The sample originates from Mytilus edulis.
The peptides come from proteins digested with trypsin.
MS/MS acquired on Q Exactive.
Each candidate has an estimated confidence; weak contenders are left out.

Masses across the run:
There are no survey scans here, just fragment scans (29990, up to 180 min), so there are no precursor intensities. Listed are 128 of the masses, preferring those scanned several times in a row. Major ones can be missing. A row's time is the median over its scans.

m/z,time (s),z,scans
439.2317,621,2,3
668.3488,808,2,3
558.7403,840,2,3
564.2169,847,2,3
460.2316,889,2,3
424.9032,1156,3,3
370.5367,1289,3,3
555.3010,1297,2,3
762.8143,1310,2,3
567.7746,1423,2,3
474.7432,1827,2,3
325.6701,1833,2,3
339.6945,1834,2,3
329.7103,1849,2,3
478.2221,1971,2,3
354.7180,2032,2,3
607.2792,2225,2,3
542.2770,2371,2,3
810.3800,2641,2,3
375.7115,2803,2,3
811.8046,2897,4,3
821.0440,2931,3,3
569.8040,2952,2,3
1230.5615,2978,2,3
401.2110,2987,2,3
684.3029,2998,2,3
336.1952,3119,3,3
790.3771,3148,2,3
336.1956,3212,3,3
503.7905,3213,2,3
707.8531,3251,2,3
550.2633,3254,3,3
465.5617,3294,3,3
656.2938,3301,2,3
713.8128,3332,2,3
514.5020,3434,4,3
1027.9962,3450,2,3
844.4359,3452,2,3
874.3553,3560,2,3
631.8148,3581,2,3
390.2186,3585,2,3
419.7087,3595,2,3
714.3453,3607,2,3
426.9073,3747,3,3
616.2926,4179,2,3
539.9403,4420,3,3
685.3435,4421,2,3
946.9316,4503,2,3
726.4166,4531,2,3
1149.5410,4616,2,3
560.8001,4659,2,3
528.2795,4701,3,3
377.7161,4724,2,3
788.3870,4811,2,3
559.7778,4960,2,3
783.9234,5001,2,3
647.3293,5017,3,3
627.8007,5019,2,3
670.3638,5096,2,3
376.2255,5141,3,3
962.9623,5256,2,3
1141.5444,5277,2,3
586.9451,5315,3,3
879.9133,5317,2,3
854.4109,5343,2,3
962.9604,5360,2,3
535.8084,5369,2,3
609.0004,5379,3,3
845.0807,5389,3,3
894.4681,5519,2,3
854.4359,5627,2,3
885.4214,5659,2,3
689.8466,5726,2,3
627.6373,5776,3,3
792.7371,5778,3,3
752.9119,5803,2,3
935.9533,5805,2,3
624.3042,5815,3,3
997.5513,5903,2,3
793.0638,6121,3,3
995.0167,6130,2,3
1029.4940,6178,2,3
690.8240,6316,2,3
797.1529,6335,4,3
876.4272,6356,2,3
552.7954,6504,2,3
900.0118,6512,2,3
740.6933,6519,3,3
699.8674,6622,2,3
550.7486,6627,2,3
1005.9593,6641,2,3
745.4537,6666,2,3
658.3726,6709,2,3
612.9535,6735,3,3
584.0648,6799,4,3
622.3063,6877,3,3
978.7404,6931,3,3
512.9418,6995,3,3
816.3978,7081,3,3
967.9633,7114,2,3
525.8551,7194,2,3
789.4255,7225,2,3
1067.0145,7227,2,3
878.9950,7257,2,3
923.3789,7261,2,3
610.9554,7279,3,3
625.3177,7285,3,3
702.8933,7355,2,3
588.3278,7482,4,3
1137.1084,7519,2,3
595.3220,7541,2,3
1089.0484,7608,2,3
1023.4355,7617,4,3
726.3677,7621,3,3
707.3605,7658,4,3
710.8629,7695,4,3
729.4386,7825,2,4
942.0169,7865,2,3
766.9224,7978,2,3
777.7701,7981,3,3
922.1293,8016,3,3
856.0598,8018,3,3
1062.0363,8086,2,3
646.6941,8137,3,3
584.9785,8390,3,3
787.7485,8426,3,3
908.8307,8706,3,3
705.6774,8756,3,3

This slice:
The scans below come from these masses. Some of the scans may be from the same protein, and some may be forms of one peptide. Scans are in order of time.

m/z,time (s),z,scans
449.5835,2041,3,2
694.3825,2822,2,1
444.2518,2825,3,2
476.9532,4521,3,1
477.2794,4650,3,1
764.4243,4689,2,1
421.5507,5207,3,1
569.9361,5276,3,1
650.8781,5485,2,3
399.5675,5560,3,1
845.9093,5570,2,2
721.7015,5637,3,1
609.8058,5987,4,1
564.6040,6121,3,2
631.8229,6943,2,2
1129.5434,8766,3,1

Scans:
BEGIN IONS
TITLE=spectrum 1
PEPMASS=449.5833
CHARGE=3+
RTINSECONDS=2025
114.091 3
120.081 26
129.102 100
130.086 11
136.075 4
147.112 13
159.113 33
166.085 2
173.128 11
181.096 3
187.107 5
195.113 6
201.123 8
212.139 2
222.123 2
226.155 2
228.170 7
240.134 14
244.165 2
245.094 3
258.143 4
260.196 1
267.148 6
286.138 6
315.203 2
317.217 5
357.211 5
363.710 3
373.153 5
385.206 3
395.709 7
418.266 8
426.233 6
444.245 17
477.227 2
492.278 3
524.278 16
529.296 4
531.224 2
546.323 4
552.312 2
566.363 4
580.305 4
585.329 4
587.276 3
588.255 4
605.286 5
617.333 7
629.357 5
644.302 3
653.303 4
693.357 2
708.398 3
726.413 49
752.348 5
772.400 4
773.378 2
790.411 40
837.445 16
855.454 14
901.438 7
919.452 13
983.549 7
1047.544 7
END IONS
Assignment: ISVKEPM[+15.9949]QTGIK, 99%
Source protein: ATP synthase subunit alpha (MEDL_55948, A0A8S3UNN8)
Ions assigned: 147.112 is y1 +K; 260.196 is y2 +I; 317.217 is y3 +G; 159.113 is y3^2; 418.266 is y4 +T; 546.323 is y5 +Q; 693.357 is y6 +M[+15.9949]; 790.411 is y7 +P; 395.709 is y7^2; 919.452 is y8 +E; 1047.544 is y9 +K; 524.278 is y9^2; 617.333 is y11^2 +SV; 201.123 is b2 +IS; 129.102 is y1-H2O; 130.086 is y1-NH3; 529.296 is y5-NH3; 629.357 is y6-CH4SO; 726.413 is y7-CH4SO; 772.400 is y7-H2O; 773.378 is y7-NH3; 363.710 is y7-CH4SO^2; 855.454 is y8-CH4SO; 901.438 is y8-H2O; 983.549 is y9-CH4SO; 492.278 is y9-CH4SO^2; 585.329 is y11-CH4SO^2; 173.128 is a2; 315.203 is int SVK; 357.211 is int VKE; 373.153 is int PM[+15.9949]Q; 444.245 is int SVKE; 531.224 is int PM[+15.9949]QTG; 644.302 is int PM[+15.9949]QTGI

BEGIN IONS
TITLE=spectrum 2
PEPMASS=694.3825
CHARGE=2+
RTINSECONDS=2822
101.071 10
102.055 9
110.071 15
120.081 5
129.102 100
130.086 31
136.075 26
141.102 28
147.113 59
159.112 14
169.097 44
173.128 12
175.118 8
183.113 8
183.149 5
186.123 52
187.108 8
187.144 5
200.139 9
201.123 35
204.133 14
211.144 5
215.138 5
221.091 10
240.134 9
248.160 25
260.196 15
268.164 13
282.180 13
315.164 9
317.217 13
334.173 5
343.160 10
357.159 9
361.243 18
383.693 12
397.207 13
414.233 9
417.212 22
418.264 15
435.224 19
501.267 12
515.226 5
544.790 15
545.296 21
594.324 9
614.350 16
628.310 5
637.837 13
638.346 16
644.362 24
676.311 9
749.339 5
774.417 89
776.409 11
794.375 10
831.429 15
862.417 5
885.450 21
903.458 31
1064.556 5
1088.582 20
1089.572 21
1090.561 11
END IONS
Against scan 1, this peptide measures about 41.02 Da heavier. Shared peaks include scan 1's b2, y1, y2, y3 and y4. Shifted by that mass, divided by the ion's charge: that scan's y9 to 1088.582, y9^2 to 544.790, y11^2 to 637.837.
Assignment: ISVK[+57.0215]EPMQTGIK, 75%
Source protein: ATP synthase subunit alpha (MEDL_55948, A0A8S3UNN8), if the peptide is right
Ions assigned: 147.113 is y1 +K; 260.196 is y2 +I; 317.217 is y3 +G; 418.264 is y4 +T; 774.417 is y7 +PMQ; 903.458 is y8 +E; 1088.582 is y9 +K[+57.0215]; 544.790 is y9^2; 594.324 is y10^2 +V; 637.837 is y11^2 +S; 201.123 is b2 +IS; 614.350 is b5 +VK[+57.0215]E; 129.102 is y1-H2O; 130.086 is y1-NH3; 885.450 is y8-H2O; 183.113 is b2-H2O; 282.180 is b3-H2O; 173.128 is a2; 357.159 is int PMQ; 414.233 is int VK[+57.0215]E; 501.267 is int SVK[+57.0215]E; 515.226 is int PMQTG; 628.310 is int PMQTGI; 101.071 is imm. Q; 102.055 is imm. E

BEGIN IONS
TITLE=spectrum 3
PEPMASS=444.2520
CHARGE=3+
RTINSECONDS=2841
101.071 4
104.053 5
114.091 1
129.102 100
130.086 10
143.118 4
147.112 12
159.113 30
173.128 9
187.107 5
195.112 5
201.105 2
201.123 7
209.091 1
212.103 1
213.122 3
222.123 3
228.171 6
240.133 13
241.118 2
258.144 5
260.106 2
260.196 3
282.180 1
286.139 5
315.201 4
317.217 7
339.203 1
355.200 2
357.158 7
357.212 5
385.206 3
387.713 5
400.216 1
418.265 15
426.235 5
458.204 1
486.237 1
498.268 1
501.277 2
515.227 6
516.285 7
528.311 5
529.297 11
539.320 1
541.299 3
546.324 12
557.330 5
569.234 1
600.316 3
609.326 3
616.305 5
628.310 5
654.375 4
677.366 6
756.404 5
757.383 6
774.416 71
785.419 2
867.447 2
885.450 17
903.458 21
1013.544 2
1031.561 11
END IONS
Compared with scan 1, the neutral mass is about 15.99 Da lighter. Recurring here: that scan's b2, y1, y2, y3, y3^2, y4 and y5. Moved by the same mass, divided by the ion's charge: that scan's y6 to 677.366, y7 to 774.416, y7^2 to 387.713, y8 to 903.458, y9 to 1031.561.
Assignment: ISVKEPMQTGIK, 99%
Source protein: ATP synthase subunit alpha (MEDL_55948, A0A8S3UNN8)
Ions assigned: 147.112 is y1 +K; 260.196 is y2 +I; 317.217 is y3 +G; 159.113 is y3^2; 418.265 is y4 +T; 546.324 is y5 +Q; 677.366 is y6 +M; 774.416 is y7 +P; 387.713 is y7^2; 903.458 is y8 +E; 1031.561 is y9 +K; 516.285 is y9^2; 609.326 is y11^2 +SV; 201.123 is b2 +IS; 557.330 is b5 +VKE; 654.375 is b6 +P; 785.419 is b7 +M; 129.102 is y1-H2O; 130.086 is y1-NH3; 528.311 is y5-H2O; 529.297 is y5-NH3; 756.404 is y7-H2O; 757.383 is y7-NH3; 885.450 is y8-H2O; 1013.544 is y9-H2O; 282.180 is b3-H2O; 539.320 is b5-H2O; 173.128 is a2; 187.107 is int SV; 228.171 is int VK; 240.133 is int KE-H2O; 258.144 is int KE; 260.106 is int MQ; 315.201 is int SVK; 339.203 is int VKE-H2O; 357.158 is int PMQ; 357.212 is int VKE; 400.216 is int QTGI; 458.204 is int PMQT; 486.237 is int KEPM; 515.227 is int PMQTG; 628.310 is int PMQTGI; 101.071 is imm. Q; 104.053 is imm. M

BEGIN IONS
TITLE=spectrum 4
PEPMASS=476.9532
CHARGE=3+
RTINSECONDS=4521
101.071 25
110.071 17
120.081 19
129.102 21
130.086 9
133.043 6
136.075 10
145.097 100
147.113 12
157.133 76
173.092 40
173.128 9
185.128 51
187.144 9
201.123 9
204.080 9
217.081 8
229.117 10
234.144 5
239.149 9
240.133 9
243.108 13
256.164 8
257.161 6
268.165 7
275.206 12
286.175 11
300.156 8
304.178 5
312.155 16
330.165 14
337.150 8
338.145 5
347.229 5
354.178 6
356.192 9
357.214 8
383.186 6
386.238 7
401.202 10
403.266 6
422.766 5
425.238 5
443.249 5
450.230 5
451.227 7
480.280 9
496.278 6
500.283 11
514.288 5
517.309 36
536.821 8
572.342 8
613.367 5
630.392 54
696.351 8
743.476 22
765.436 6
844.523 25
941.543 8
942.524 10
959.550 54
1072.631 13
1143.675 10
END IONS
Assignment: TAIAIDTIINQKK, 99%
Source protein: ATP synthase subunit alpha (MEDL_55948, A0A8S3UNN8)
Ions assigned: 147.113 is y1 +K; 275.206 is y2 +K; 403.266 is y3 +Q; 517.309 is y4 +N; 630.392 is y5 +I; 743.476 is y6 +I; 844.523 is y7 +T; 422.766 is y7^2; 959.550 is y8 +D; 480.280 is y8^2; 1072.631 is y9 +I; 536.821 is y9^2; 1143.675 is y10 +A; 572.342 is y10^2; 173.092 is b2 +TA; 286.175 is b3 +I; 357.214 is b4 +A; 129.102 is y1-H2O; 130.086 is y1-NH3; 386.238 is y3-NH3; 500.283 is y4-NH3; 613.367 is y5-NH3; 941.543 is y8-H2O; 942.524 is y8-NH3; 268.165 is b3-H2O; 145.097 is a2; 157.133 is int AI-CO; 185.128 is int AI; 201.123 is int ID-CO; 217.081 is int DT; 229.117 is int ID; 243.108 is int NQ; 256.164 is int AIA; 257.161 is int QK; 300.156 is int AID; 312.155 is int IDT-H2O; 330.165 is int IDT; 356.192 is int INQ; 401.202 is int AIDT; 443.249 is int IDTI; 101.071 is imm. Q

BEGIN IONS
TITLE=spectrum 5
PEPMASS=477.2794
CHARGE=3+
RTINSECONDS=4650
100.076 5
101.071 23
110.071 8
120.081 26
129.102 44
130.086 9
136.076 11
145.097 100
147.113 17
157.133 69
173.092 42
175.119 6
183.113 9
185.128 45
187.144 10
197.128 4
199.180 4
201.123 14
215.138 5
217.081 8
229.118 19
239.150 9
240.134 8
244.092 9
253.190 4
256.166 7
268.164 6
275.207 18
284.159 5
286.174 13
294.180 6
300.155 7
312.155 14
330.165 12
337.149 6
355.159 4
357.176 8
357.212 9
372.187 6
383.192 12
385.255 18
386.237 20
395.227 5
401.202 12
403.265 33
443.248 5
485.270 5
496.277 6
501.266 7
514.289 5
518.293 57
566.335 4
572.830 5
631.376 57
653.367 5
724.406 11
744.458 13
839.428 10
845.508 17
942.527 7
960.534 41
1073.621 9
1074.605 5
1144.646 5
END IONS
Compared with scan 4, this peptide measures about 0.98 Da heavier. Shared peaks include scan 4's b2, b3, b4, y1, y2 and y3. Moved by the same mass: scan 4's y4 to 518.293, y5 to 631.376, y6 to 744.458, y7 to 845.508, y8 to 960.534.
Assignment: TAIAIDTIIN[+0.9840]QKK, 99%
Source protein: ATP synthase subunit alpha (MEDL_55948, A0A8S3UNN8)
Ions assigned: 147.113 is y1 +K; 275.207 is y2 +K; 403.265 is y3 +Q; 518.293 is y4 +N[+0.9840]; 631.376 is y5 +I; 744.458 is y6 +I; 845.508 is y7 +T; 960.534 is y8 +D; 1073.621 is y9 +I; 1144.646 is y10 +A; 572.830 is y10^2; 173.092 is b2 +TA; 286.174 is b3 +I; 357.212 is b4 +A; 129.102 is y1-H2O; 130.086 is y1-NH3; 385.255 is y3-H2O; 386.237 is y3-NH3; 501.266 is y4-NH3; 942.527 is y8-H2O; 268.164 is b3-H2O; 145.097 is a2; 157.133 is int AI-CO; 185.128 is int AI; 187.144 is int TI-CO; 197.128 is int TI-H2O; 201.123 is int ID-CO; 215.138 is int TI; 217.081 is int DT; 229.118 is int ID; 244.092 is int N[+0.9840]Q; 256.166 is int AIA; 300.155 is int AID; 312.155 is int IDT-H2O; 330.165 is int IDT; 357.176 is int IN[+0.9840]Q; 372.187 is int N[+0.9840]QK; 401.202 is int AIDT; 443.248 is int IDTI; 485.270 is int IN[+0.9840]QK; 101.071 is imm. Q

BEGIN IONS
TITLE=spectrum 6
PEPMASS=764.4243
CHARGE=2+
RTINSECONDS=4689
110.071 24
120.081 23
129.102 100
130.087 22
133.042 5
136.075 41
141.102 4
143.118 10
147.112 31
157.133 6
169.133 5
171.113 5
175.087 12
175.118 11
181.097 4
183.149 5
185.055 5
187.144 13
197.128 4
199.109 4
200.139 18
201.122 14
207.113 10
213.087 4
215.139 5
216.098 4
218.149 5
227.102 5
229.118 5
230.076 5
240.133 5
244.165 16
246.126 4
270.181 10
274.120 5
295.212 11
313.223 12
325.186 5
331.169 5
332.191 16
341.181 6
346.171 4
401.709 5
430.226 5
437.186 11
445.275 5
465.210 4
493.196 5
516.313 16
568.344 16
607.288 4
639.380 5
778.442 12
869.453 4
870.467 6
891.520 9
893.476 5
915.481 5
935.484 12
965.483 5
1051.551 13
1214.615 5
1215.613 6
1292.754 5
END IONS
Assignment: AKLYC[+57.0215]IYVAIGQK via the M+1 peak, 99%
Source protein: ATP synthase subunit alpha (MEDL_55948, A0A8S3UNN8)
Ions assigned: 147.112 is y1 +K; 332.191 is y3 +GQ; 445.275 is y4 +I; 516.313 is y5 +A; 778.442 is y7 +YV; 891.520 is y8 +I; 1051.551 is y9 +C[+57.0215]; 1214.615 is y10 +Y; 200.139 is b2 +AK; 313.223 is b3 +L; 129.102 is y1-H2O; 130.087 is y1-NH3; 295.212 is b3-H2O; 437.186 is int LYC[+57.0215]; 133.042 is imm. C(cam); 136.075 is imm. Y; 1215.613 is y10 M+1

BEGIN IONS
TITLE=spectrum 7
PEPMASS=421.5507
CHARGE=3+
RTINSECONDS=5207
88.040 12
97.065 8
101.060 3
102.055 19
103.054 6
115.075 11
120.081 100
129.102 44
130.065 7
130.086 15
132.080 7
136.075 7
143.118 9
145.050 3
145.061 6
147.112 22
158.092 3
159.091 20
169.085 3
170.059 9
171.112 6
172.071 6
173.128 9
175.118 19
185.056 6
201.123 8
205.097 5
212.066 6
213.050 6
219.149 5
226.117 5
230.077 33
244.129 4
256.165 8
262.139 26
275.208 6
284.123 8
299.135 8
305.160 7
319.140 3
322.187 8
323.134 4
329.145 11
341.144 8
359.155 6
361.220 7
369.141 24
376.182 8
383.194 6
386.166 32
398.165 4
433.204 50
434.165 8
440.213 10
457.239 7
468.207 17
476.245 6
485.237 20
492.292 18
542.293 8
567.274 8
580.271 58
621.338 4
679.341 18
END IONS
Assignment: DNVGVVVFGNDK, 99%
Source protein: ATP synthase subunit alpha (MEDL_55948, A0A8S3UNN8)
Ions assigned: 147.112 is y1 +K; 262.139 is y2 +D; 376.182 is y3 +N; 433.204 is y4 +G; 580.271 is y5 +F; 679.341 is y6 +V; 230.077 is b2 +DN; 329.145 is b3 +V; 386.166 is b4 +G; 485.237 is b5 +V; 129.102 is y1-H2O; 130.086 is y1-NH3; 244.129 is y2-H2O; 359.155 is y3-NH3; 212.066 is b2-H2O; 213.050 is b2-NH3; 369.141 is b4-NH3; 468.207 is b5-NH3; 567.274 is b6-NH3; 88.040 is a1; 457.239 is a5; 172.071 is int GN; 205.097 is int FG; 256.165 is int VGV; 319.140 is int FGN; 434.165 is int FGND; 120.081 is imm. F

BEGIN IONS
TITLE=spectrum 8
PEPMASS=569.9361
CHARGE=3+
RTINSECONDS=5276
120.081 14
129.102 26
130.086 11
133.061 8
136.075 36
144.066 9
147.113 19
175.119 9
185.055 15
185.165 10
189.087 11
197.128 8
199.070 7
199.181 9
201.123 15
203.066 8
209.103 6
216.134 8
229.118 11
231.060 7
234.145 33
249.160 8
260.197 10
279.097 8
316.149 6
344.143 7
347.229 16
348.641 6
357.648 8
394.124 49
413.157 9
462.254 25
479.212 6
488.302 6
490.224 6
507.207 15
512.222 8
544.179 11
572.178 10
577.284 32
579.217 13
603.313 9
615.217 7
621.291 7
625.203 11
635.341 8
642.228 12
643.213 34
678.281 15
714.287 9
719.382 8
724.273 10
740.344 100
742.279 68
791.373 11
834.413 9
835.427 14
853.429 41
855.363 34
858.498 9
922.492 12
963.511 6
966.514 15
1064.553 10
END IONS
Assignment: DN[+0.9840]GM[+15.9949]HAVIIYDDLSK, 95%
Source protein: ATP synthase subunit alpha (MEDL_55948, A0A8S3UNN8)
Ions assigned: 147.113 is y1 +K; 234.145 is y2 +S; 347.229 is y3 +L; 462.254 is y4 +D; 577.284 is y5 +D; 740.344 is y6 +Y; 853.429 is y7 +I; 966.514 is y8 +I; 231.060 is b2 +DN[+0.9840]; 572.178 is b5 +GM[+15.9949]H; 643.213 is b6 +A; 742.279 is b7 +V; 855.363 is b8 +I; 129.102 is y1-H2O; 130.086 is y1-NH3; 216.134 is y2-H2O; 835.427 is y7-H2O; 579.217 is b6-CH4SO; 625.203 is b6-H2O; 678.281 is b7-CH4SO; 724.273 is b7-H2O; 791.373 is b8-CH4SO; 203.066 is a2; 544.179 is a5; 615.217 is a6; 714.287 is a7; 201.123 is int LS; 209.103 is int HA; 229.118 is int DL; 279.097 is int YD; 316.149 is int DLS; 344.143 is int DDL; 394.124 is int YDD; 413.157 is int GM[+15.9949]HA; 507.207 is int IYDD; 136.075 is imm. Y

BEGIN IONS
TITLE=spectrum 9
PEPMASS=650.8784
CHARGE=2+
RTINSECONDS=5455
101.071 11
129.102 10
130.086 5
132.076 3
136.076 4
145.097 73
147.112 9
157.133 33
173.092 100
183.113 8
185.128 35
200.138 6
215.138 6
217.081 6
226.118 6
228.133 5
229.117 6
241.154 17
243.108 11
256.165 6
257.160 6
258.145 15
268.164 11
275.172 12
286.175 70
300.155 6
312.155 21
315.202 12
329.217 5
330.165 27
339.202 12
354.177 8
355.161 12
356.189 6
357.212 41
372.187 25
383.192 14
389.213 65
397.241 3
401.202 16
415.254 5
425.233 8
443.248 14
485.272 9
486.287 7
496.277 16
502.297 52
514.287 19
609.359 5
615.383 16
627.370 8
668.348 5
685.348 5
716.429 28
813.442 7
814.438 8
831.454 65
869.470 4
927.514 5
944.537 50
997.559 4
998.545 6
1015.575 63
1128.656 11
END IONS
Against scan 4, the neutral mass is about 128.10 Da lighter. Recurring here: that scan's b2, b3, b4 and y1. Shifted by that mass: scan 4's y3 to 275.172 (y2 here), y4 to 389.213 (y3 here), y5 to 502.297 (y4 here), y6 to 615.383 (y5 here), y7 to 716.429 (y6 here).
Assignment: TAIAIDTIINQK, 99%
Source protein: ATP synthase subunit alpha (MEDL_55948, A0A8S3UNN8)
Ions assigned: 147.112 is y1 +K; 275.172 is y2 +Q; 389.213 is y3 +N; 502.297 is y4 +I; 615.383 is y5 +I; 716.429 is y6 +T; 831.454 is y7 +D; 944.537 is y8 +I; 1015.575 is y9 +A; 1128.656 is y10 +I; 173.092 is b2 +TA; 286.175 is b3 +I; 357.212 is b4 +A; 129.102 is y1-H2O; 130.086 is y1-NH3; 257.160 is y2-H2O; 258.145 is y2-NH3; 372.187 is y3-NH3; 485.272 is y4-NH3; 813.442 is y7-H2O; 927.514 is y8-NH3; 997.559 is y9-H2O; 998.545 is y9-NH3; 268.164 is b3-H2O; 339.202 is b4-H2O; 145.097 is a2; 329.217 is a4; 157.133 is int AI-CO; 185.128 is int AI; 200.138 is int IN-CO; 215.138 is int TI; 217.081 is int DT; 228.133 is int IN; 229.117 is int ID; 243.108 is int NQ; 256.165 is int AIA; 300.155 is int AID; 312.155 is int IDT-H2O; 330.165 is int IDT; 356.189 is int INQ; 401.202 is int AIDT; 443.248 is int IDTI; 101.071 is imm. Q

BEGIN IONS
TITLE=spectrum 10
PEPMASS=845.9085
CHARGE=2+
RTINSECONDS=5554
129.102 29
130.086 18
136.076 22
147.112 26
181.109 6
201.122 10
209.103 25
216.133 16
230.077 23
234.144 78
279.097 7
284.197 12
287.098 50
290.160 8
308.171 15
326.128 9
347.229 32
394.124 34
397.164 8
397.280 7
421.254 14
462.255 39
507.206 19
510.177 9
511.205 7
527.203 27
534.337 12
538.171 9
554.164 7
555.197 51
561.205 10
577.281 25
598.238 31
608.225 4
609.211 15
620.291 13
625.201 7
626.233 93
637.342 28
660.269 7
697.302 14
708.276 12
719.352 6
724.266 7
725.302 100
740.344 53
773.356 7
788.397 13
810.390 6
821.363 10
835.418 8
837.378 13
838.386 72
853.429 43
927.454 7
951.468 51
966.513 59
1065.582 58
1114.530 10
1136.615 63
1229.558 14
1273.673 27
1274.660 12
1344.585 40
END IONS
Relative to scan 8, the neutral mass is about 16.98 Da lighter. The peaks in common include scan 8's y1, y2, y3, y4, y5, y6, y7 and y8. Moved by the same mass: that scan's b5 to 555.197, b6 to 626.233, b7 to 725.302, b8 to 838.386.
Assignment: DNGMHAVIIYDDLSK, 99%
Source protein: ATP synthase subunit alpha (MEDL_55948, A0A8S3UNN8)
Ions assigned: 147.112 is y1 +K; 234.144 is y2 +S; 347.229 is y3 +L; 462.255 is y4 +D; 577.281 is y5 +D; 740.344 is y6 +Y; 853.429 is y7 +I; 966.513 is y8 +I; 1065.582 is y9 +V; 1136.615 is y10 +A; 1273.673 is y11 +H; 637.342 is y11^2; 788.397 is y14^2 +NGM; 230.077 is b2 +DN; 287.098 is b3 +G; 555.197 is b5 +MH; 626.233 is b6 +A; 725.302 is b7 +V; 838.386 is b8 +I; 951.468 is b9 +I; 1114.530 is b10 +Y; 1229.558 is b11 +D; 1344.585 is b12 +D; 129.102 is y1-H2O; 130.086 is y1-NH3; 216.133 is y2-H2O; 835.418 is y7-H2O; 538.171 is b5-NH3; 608.225 is b6-H2O; 609.211 is b6-NH3; 708.276 is b7-NH3; 821.363 is b8-NH3; 527.203 is a5; 598.238 is a6; 810.390 is a8; 181.109 is int HA-CO; 201.122 is int LS; 209.103 is int HA; 279.097 is int YD; 284.197 is int AVI; 308.171 is int HAV; 326.128 is int GMH; 394.124 is int YDD; 397.164 is int GMHA; 397.280 is int AVII; 421.254 is int HAVI; 507.206 is int IYDD; 136.076 is imm. Y

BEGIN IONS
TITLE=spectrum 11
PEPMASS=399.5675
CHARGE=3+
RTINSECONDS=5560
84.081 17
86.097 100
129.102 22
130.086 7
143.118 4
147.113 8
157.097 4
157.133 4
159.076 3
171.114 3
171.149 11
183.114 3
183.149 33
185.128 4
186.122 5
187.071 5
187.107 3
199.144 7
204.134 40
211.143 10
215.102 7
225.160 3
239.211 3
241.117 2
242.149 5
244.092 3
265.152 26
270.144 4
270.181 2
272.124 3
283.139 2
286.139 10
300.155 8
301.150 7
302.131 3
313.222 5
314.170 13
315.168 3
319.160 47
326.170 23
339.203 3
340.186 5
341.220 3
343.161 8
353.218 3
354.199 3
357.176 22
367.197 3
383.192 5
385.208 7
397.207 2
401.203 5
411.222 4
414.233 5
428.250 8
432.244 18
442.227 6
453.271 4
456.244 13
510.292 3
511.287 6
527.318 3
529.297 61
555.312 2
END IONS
Assignment: VVDALGIPIDGK, 99%
Source protein: ATP synthase subunit alpha (MEDL_55948, A0A8S3UNN8)
Ions assigned: 147.113 is y1 +K; 204.134 is y2 +G; 319.160 is y3 +D; 432.244 is y4 +I; 529.297 is y5 +P; 265.152 is y5^2; 199.144 is b2 +VV; 314.170 is b3 +D; 385.208 is b4 +A; 555.312 is b6 +LG; 129.102 is y1-H2O; 130.086 is y1-NH3; 186.122 is y2-H2O; 187.107 is y2-NH3; 301.150 is y3-H2O; 302.131 is y3-NH3; 414.233 is y4-H2O; 511.287 is y5-H2O; 367.197 is b4-H2O; 171.149 is a2; 527.318 is a6; 143.118 is int LG-CO; 157.133 is int AL-CO; 159.076 is int DA-CO; 171.114 is int LG; 183.149 is int IP-CO; 185.128 is int AL; 187.071 is int DA; 211.143 is int IP; 215.102 is int VD; 242.149 is int ALG; 286.139 is int VDA; 300.155 is int DAL; 326.170 is int PID; 357.176 is int DALG; 383.192 is int PIDG; 84.081 is imm. K-NH3; 86.097 is imm. L/I

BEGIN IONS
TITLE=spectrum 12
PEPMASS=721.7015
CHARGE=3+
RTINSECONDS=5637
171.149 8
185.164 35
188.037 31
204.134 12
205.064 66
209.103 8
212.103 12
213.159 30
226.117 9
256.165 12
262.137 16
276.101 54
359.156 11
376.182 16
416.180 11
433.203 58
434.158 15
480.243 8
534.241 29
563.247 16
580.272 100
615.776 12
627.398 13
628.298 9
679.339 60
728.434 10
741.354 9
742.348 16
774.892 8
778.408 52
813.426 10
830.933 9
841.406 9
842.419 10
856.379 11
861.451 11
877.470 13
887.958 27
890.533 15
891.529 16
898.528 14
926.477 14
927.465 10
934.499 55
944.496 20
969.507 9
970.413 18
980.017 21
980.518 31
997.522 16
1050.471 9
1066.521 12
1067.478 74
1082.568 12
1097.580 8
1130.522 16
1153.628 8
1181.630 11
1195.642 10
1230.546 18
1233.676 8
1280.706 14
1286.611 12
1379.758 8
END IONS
Relative to scan 7, this peptide measures about 900.45 Da heavier. Shared peaks include that scan's y2, y3, y4, y5 and y6. Moved by the same mass: scan 7's b2 to 1130.522 (b10 here), b4 to 1286.611 (b12 here).
Assignment: GM[+15.9949]ALNLERDNVGVVVFGNDK, 99%
Source protein: ATP synthase subunit alpha (MEDL_55948, A0A8S3UNN8)
Ions assigned: 262.137 is y2 +DK; 376.182 is y3 +N; 433.203 is y4 +G; 580.272 is y5 +F; 679.339 is y6 +V; 778.408 is y7 +V; 877.470 is y8 +V; 934.499 is y9 +G; 830.933 is y15^2; 887.958 is y16^2 +N; 944.496 is y17^2 +L; 980.017 is y18^2 +A; 205.064 is b2 +GM[+15.9949]; 276.101 is b3 +A; 1130.522 is b10; 1286.611 is b12 +VG; 359.156 is y3-NH3; 416.180 is y4-NH3; 563.247 is y5-NH3; 212.103 is b3-CH4SO; 1066.521 is b10-CH4SO; 256.165 is int VGV; 980.518 is y18^2 M+1

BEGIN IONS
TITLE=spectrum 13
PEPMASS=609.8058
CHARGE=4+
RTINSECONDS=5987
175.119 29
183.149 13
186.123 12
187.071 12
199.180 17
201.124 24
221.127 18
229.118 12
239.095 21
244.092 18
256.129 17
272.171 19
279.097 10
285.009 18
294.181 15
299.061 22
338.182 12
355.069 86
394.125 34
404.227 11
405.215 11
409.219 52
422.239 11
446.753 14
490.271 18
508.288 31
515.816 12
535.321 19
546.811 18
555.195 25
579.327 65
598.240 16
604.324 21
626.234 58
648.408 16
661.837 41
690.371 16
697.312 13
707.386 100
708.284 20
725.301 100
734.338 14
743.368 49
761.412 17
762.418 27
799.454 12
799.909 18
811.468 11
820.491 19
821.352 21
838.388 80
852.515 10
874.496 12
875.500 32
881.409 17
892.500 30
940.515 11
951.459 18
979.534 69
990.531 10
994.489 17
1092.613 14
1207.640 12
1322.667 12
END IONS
Relative to scan 10, the neutral mass is about 745.39 Da heavier. The peaks in common include that scan's b5, b6, b7 and b8. Shifted by that mass: scan 10's y1 to 892.500 (y7 here), y2 to 979.534 (y8 here), y3 to 1092.613 (y9 here), y4 to 1207.640 (y10 here), y5 to 1322.667 (y11 here).
Assignment: DNGMHAVIIYDDLSK[+57.0215]QAVAYR, 90%
Source protein: ATP synthase subunit alpha (MEDL_55948, A0A8S3UNN8)
Ions assigned: 175.119 is y1 +R; 338.182 is y2 +Y; 409.219 is y3 +A; 508.288 is y4 +V; 579.327 is y5 +A; 707.386 is y6 +Q; 892.500 is y7 +K[+57.0215]; 446.753 is y7^2; 979.534 is y8 +S; 490.271 is y8^2; 1092.613 is y9 +L; 546.811 is y9^2; 1207.640 is y10 +D; 604.324 is y10^2; 1322.667 is y11 +D; 661.837 is y11^2; 743.368 is y12^2 +Y; 799.909 is y13^2 +I; 555.195 is b5; 626.234 is b6 +A; 725.301 is b7 +V; 838.388 is b8 +I; 821.352 is b8-NH3; 598.240 is a6; 697.312 is a7; 201.124 is int LS; 229.118 is int DL; 279.097 is int YD; 394.125 is int YDD; 405.215 is int AVAY

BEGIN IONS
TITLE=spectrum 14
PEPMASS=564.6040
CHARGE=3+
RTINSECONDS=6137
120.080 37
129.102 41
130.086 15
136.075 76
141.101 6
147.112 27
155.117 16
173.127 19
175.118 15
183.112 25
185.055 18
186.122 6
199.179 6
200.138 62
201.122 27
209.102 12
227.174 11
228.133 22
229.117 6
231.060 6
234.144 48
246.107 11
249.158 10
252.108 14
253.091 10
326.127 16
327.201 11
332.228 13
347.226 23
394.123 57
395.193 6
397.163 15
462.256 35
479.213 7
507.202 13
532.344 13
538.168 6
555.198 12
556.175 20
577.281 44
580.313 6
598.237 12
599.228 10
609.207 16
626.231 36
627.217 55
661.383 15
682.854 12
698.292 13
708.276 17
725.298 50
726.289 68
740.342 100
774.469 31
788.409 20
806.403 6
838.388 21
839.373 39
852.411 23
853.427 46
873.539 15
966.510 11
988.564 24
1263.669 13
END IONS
Relative to scan 10, the neutral mass is about 0.99 Da heavier. The peaks in common include scan 10's y1, y2, y3, y4, y5, y6, y7 and y8. Moved by the same mass: scan 10's b2 to 231.060, b5 to 556.175, b6 to 627.217, b7 to 726.289, b8 to 839.373.
Assignment: DN[+0.9840]GMHAVIIYDDLSK, 98%
Source protein: ATP synthase subunit alpha (MEDL_55948, A0A8S3UNN8)
Ions assigned: 147.112 is y1 +K; 234.144 is y2 +S; 347.226 is y3 +L; 462.256 is y4 +D; 577.281 is y5 +D; 740.342 is y6 +Y; 853.427 is y7 +I; 966.510 is y8 +I; 231.060 is b2 +DN[+0.9840]; 556.175 is b5 +GMH; 627.217 is b6 +A; 726.289 is b7 +V; 839.373 is b8 +I; 129.102 is y1-H2O; 130.086 is y1-NH3; 538.168 is b5-H2O; 609.207 is b6-H2O; 708.276 is b7-H2O; 698.292 is a7; 173.127 is int LS-CO; 183.112 is int LS-H2O; 199.179 is int II-CO; 201.122 is int LS; 209.102 is int HA; 227.174 is int II; 229.117 is int DL; 326.127 is int GMH; 394.123 is int YDD; 397.163 is int GMHA; 136.075 is imm. Y

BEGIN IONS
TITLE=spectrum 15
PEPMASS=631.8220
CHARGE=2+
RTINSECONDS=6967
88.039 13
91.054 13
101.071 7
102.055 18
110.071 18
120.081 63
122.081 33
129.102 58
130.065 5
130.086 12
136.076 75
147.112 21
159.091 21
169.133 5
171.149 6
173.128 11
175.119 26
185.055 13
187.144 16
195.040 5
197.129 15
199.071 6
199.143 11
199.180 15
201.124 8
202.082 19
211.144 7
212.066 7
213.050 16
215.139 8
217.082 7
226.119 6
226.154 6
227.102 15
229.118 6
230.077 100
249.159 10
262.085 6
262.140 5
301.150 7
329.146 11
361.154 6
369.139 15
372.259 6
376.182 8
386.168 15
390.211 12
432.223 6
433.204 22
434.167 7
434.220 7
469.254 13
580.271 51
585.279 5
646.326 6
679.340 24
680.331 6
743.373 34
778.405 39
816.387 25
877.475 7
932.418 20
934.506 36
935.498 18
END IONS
The same neutral mass as scan 7, in a different charge state, but 29 min later. Shared peaks include that scan's b3, b4, y1, y2, y3, y4, y5 and y6.
Assignment: DNVGVVVFGNDK, 99%
Source protein: ATP synthase subunit alpha (MEDL_55948, A0A8S3UNN8)
Ions assigned: 147.112 is y1 +K; 262.140 is y2 +D; 376.182 is y3 +N; 433.204 is y4 +G; 580.271 is y5 +F; 679.340 is y6 +V; 778.405 is y7 +V; 877.475 is y8 +V; 934.506 is y9 +G; 230.077 is b2 +DN; 329.146 is b3 +V; 386.168 is b4 +G; 129.102 is y1-H2O; 130.086 is y1-NH3; 212.066 is b2-H2O; 213.050 is b2-NH3; 369.139 is b4-NH3; 88.039 is a1; 202.082 is a2; 301.150 is a3; 171.149 is int VV-CO; 199.143 is int VV; 434.167 is int FGND; 120.081 is imm. F

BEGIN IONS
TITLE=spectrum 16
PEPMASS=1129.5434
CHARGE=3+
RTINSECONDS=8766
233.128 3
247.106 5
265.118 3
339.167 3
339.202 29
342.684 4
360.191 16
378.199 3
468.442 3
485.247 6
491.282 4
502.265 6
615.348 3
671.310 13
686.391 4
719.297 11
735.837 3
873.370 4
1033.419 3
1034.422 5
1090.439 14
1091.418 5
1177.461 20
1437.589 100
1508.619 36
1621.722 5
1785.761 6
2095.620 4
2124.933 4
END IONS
Assignment: YTIIVSATASDAAPLQYLAPYSGC[+57.0215]AMGEYFR, 90%
Source protein: ATP synthase subunit alpha (MEDL_55948, A0A8S3UNN8)
Ions assigned: 485.247 is y3 +YFR; 671.310 is y5 +GE; 1033.419 is y8 +C[+57.0215]AM; 1090.439 is y9 +G; 1177.461 is y10 +S; 1437.589 is y12 +PY; 719.297 is y12^2; 1508.619 is y13 +A; 1621.722 is y14 +L; 265.118 is b2 +YT; 378.199 is b3 +I; 491.282 is b4 +I; 247.106 is b2-H2O; 360.191 is b3-H2O; 339.202 is int PLQ; 502.265 is int PLQY; 615.348 is int PLQYL

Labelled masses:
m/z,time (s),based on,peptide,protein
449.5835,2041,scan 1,ISVKEPM[+15.9949]QTGIK,ATP synthase subunit alpha (A0A8S3UNN8)
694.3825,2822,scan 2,ISVK[+57.0215]EPMQTGIK (uncertain),"ATP synthase subunit alpha (A0A8S3UNN8), if the peptide is right"
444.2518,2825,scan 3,ISVKEPMQTGIK,ATP synthase subunit alpha (A0A8S3UNN8)
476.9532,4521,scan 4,TAIAIDTIINQKK,ATP synthase subunit alpha (A0A8S3UNN8)
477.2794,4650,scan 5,TAIAIDTIIN[+0.9840]QKK,ATP synthase subunit alpha (A0A8S3UNN8)
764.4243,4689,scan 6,AKLYC[+57.0215]IYVAIGQK via the M+1 peak,ATP synthase subunit alpha (A0A8S3UNN8)
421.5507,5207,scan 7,DNVGVVVFGNDK,ATP synthase subunit alpha (A0A8S3UNN8)
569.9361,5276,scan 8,DN[+0.9840]GM[+15.9949]HAVIIYDDLSK,ATP synthase subunit alpha (A0A8S3UNN8)
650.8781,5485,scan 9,TAIAIDTIINQK,ATP synthase subunit alpha (A0A8S3UNN8)
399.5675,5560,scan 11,VVDALGIPIDGK,ATP synthase subunit alpha (A0A8S3UNN8)
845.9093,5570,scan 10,DNGMHAVIIYDDLSK,ATP synthase subunit alpha (A0A8S3UNN8)
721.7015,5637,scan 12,GM[+15.9949]ALNLERDNVGVVVFGNDK,ATP synthase subunit alpha (A0A8S3UNN8)
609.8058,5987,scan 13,DNGMHAVIIYDDLSK[+57.0215]QAVAYR,ATP synthase subunit alpha (A0A8S3UNN8)
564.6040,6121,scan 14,DN[+0.9840]GMHAVIIYDDLSK,ATP synthase subunit alpha (A0A8S3UNN8)
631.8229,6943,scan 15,DNVGVVVFGNDK,ATP synthase subunit alpha (A0A8S3UNN8)
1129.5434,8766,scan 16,YTIIVSATASDAAPLQYLAPYSGC[+57.0215]AMGEYFR,ATP synthase subunit alpha (A0A8S3UNN8)

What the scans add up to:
- Scans 1, 3, 4, 5, 6, 7, 8, 9, 10, 11, 12, 13, 14, 15 and 16: 10 peptides of ATP synthase subunit alpha (MEDL_55948, A0A8S3UNN8). These scans cover residues 103-122, 149-160, 182-193, 218-230, 239-251 and 270-321 of its 552 residues. Scan 2 may belong here too.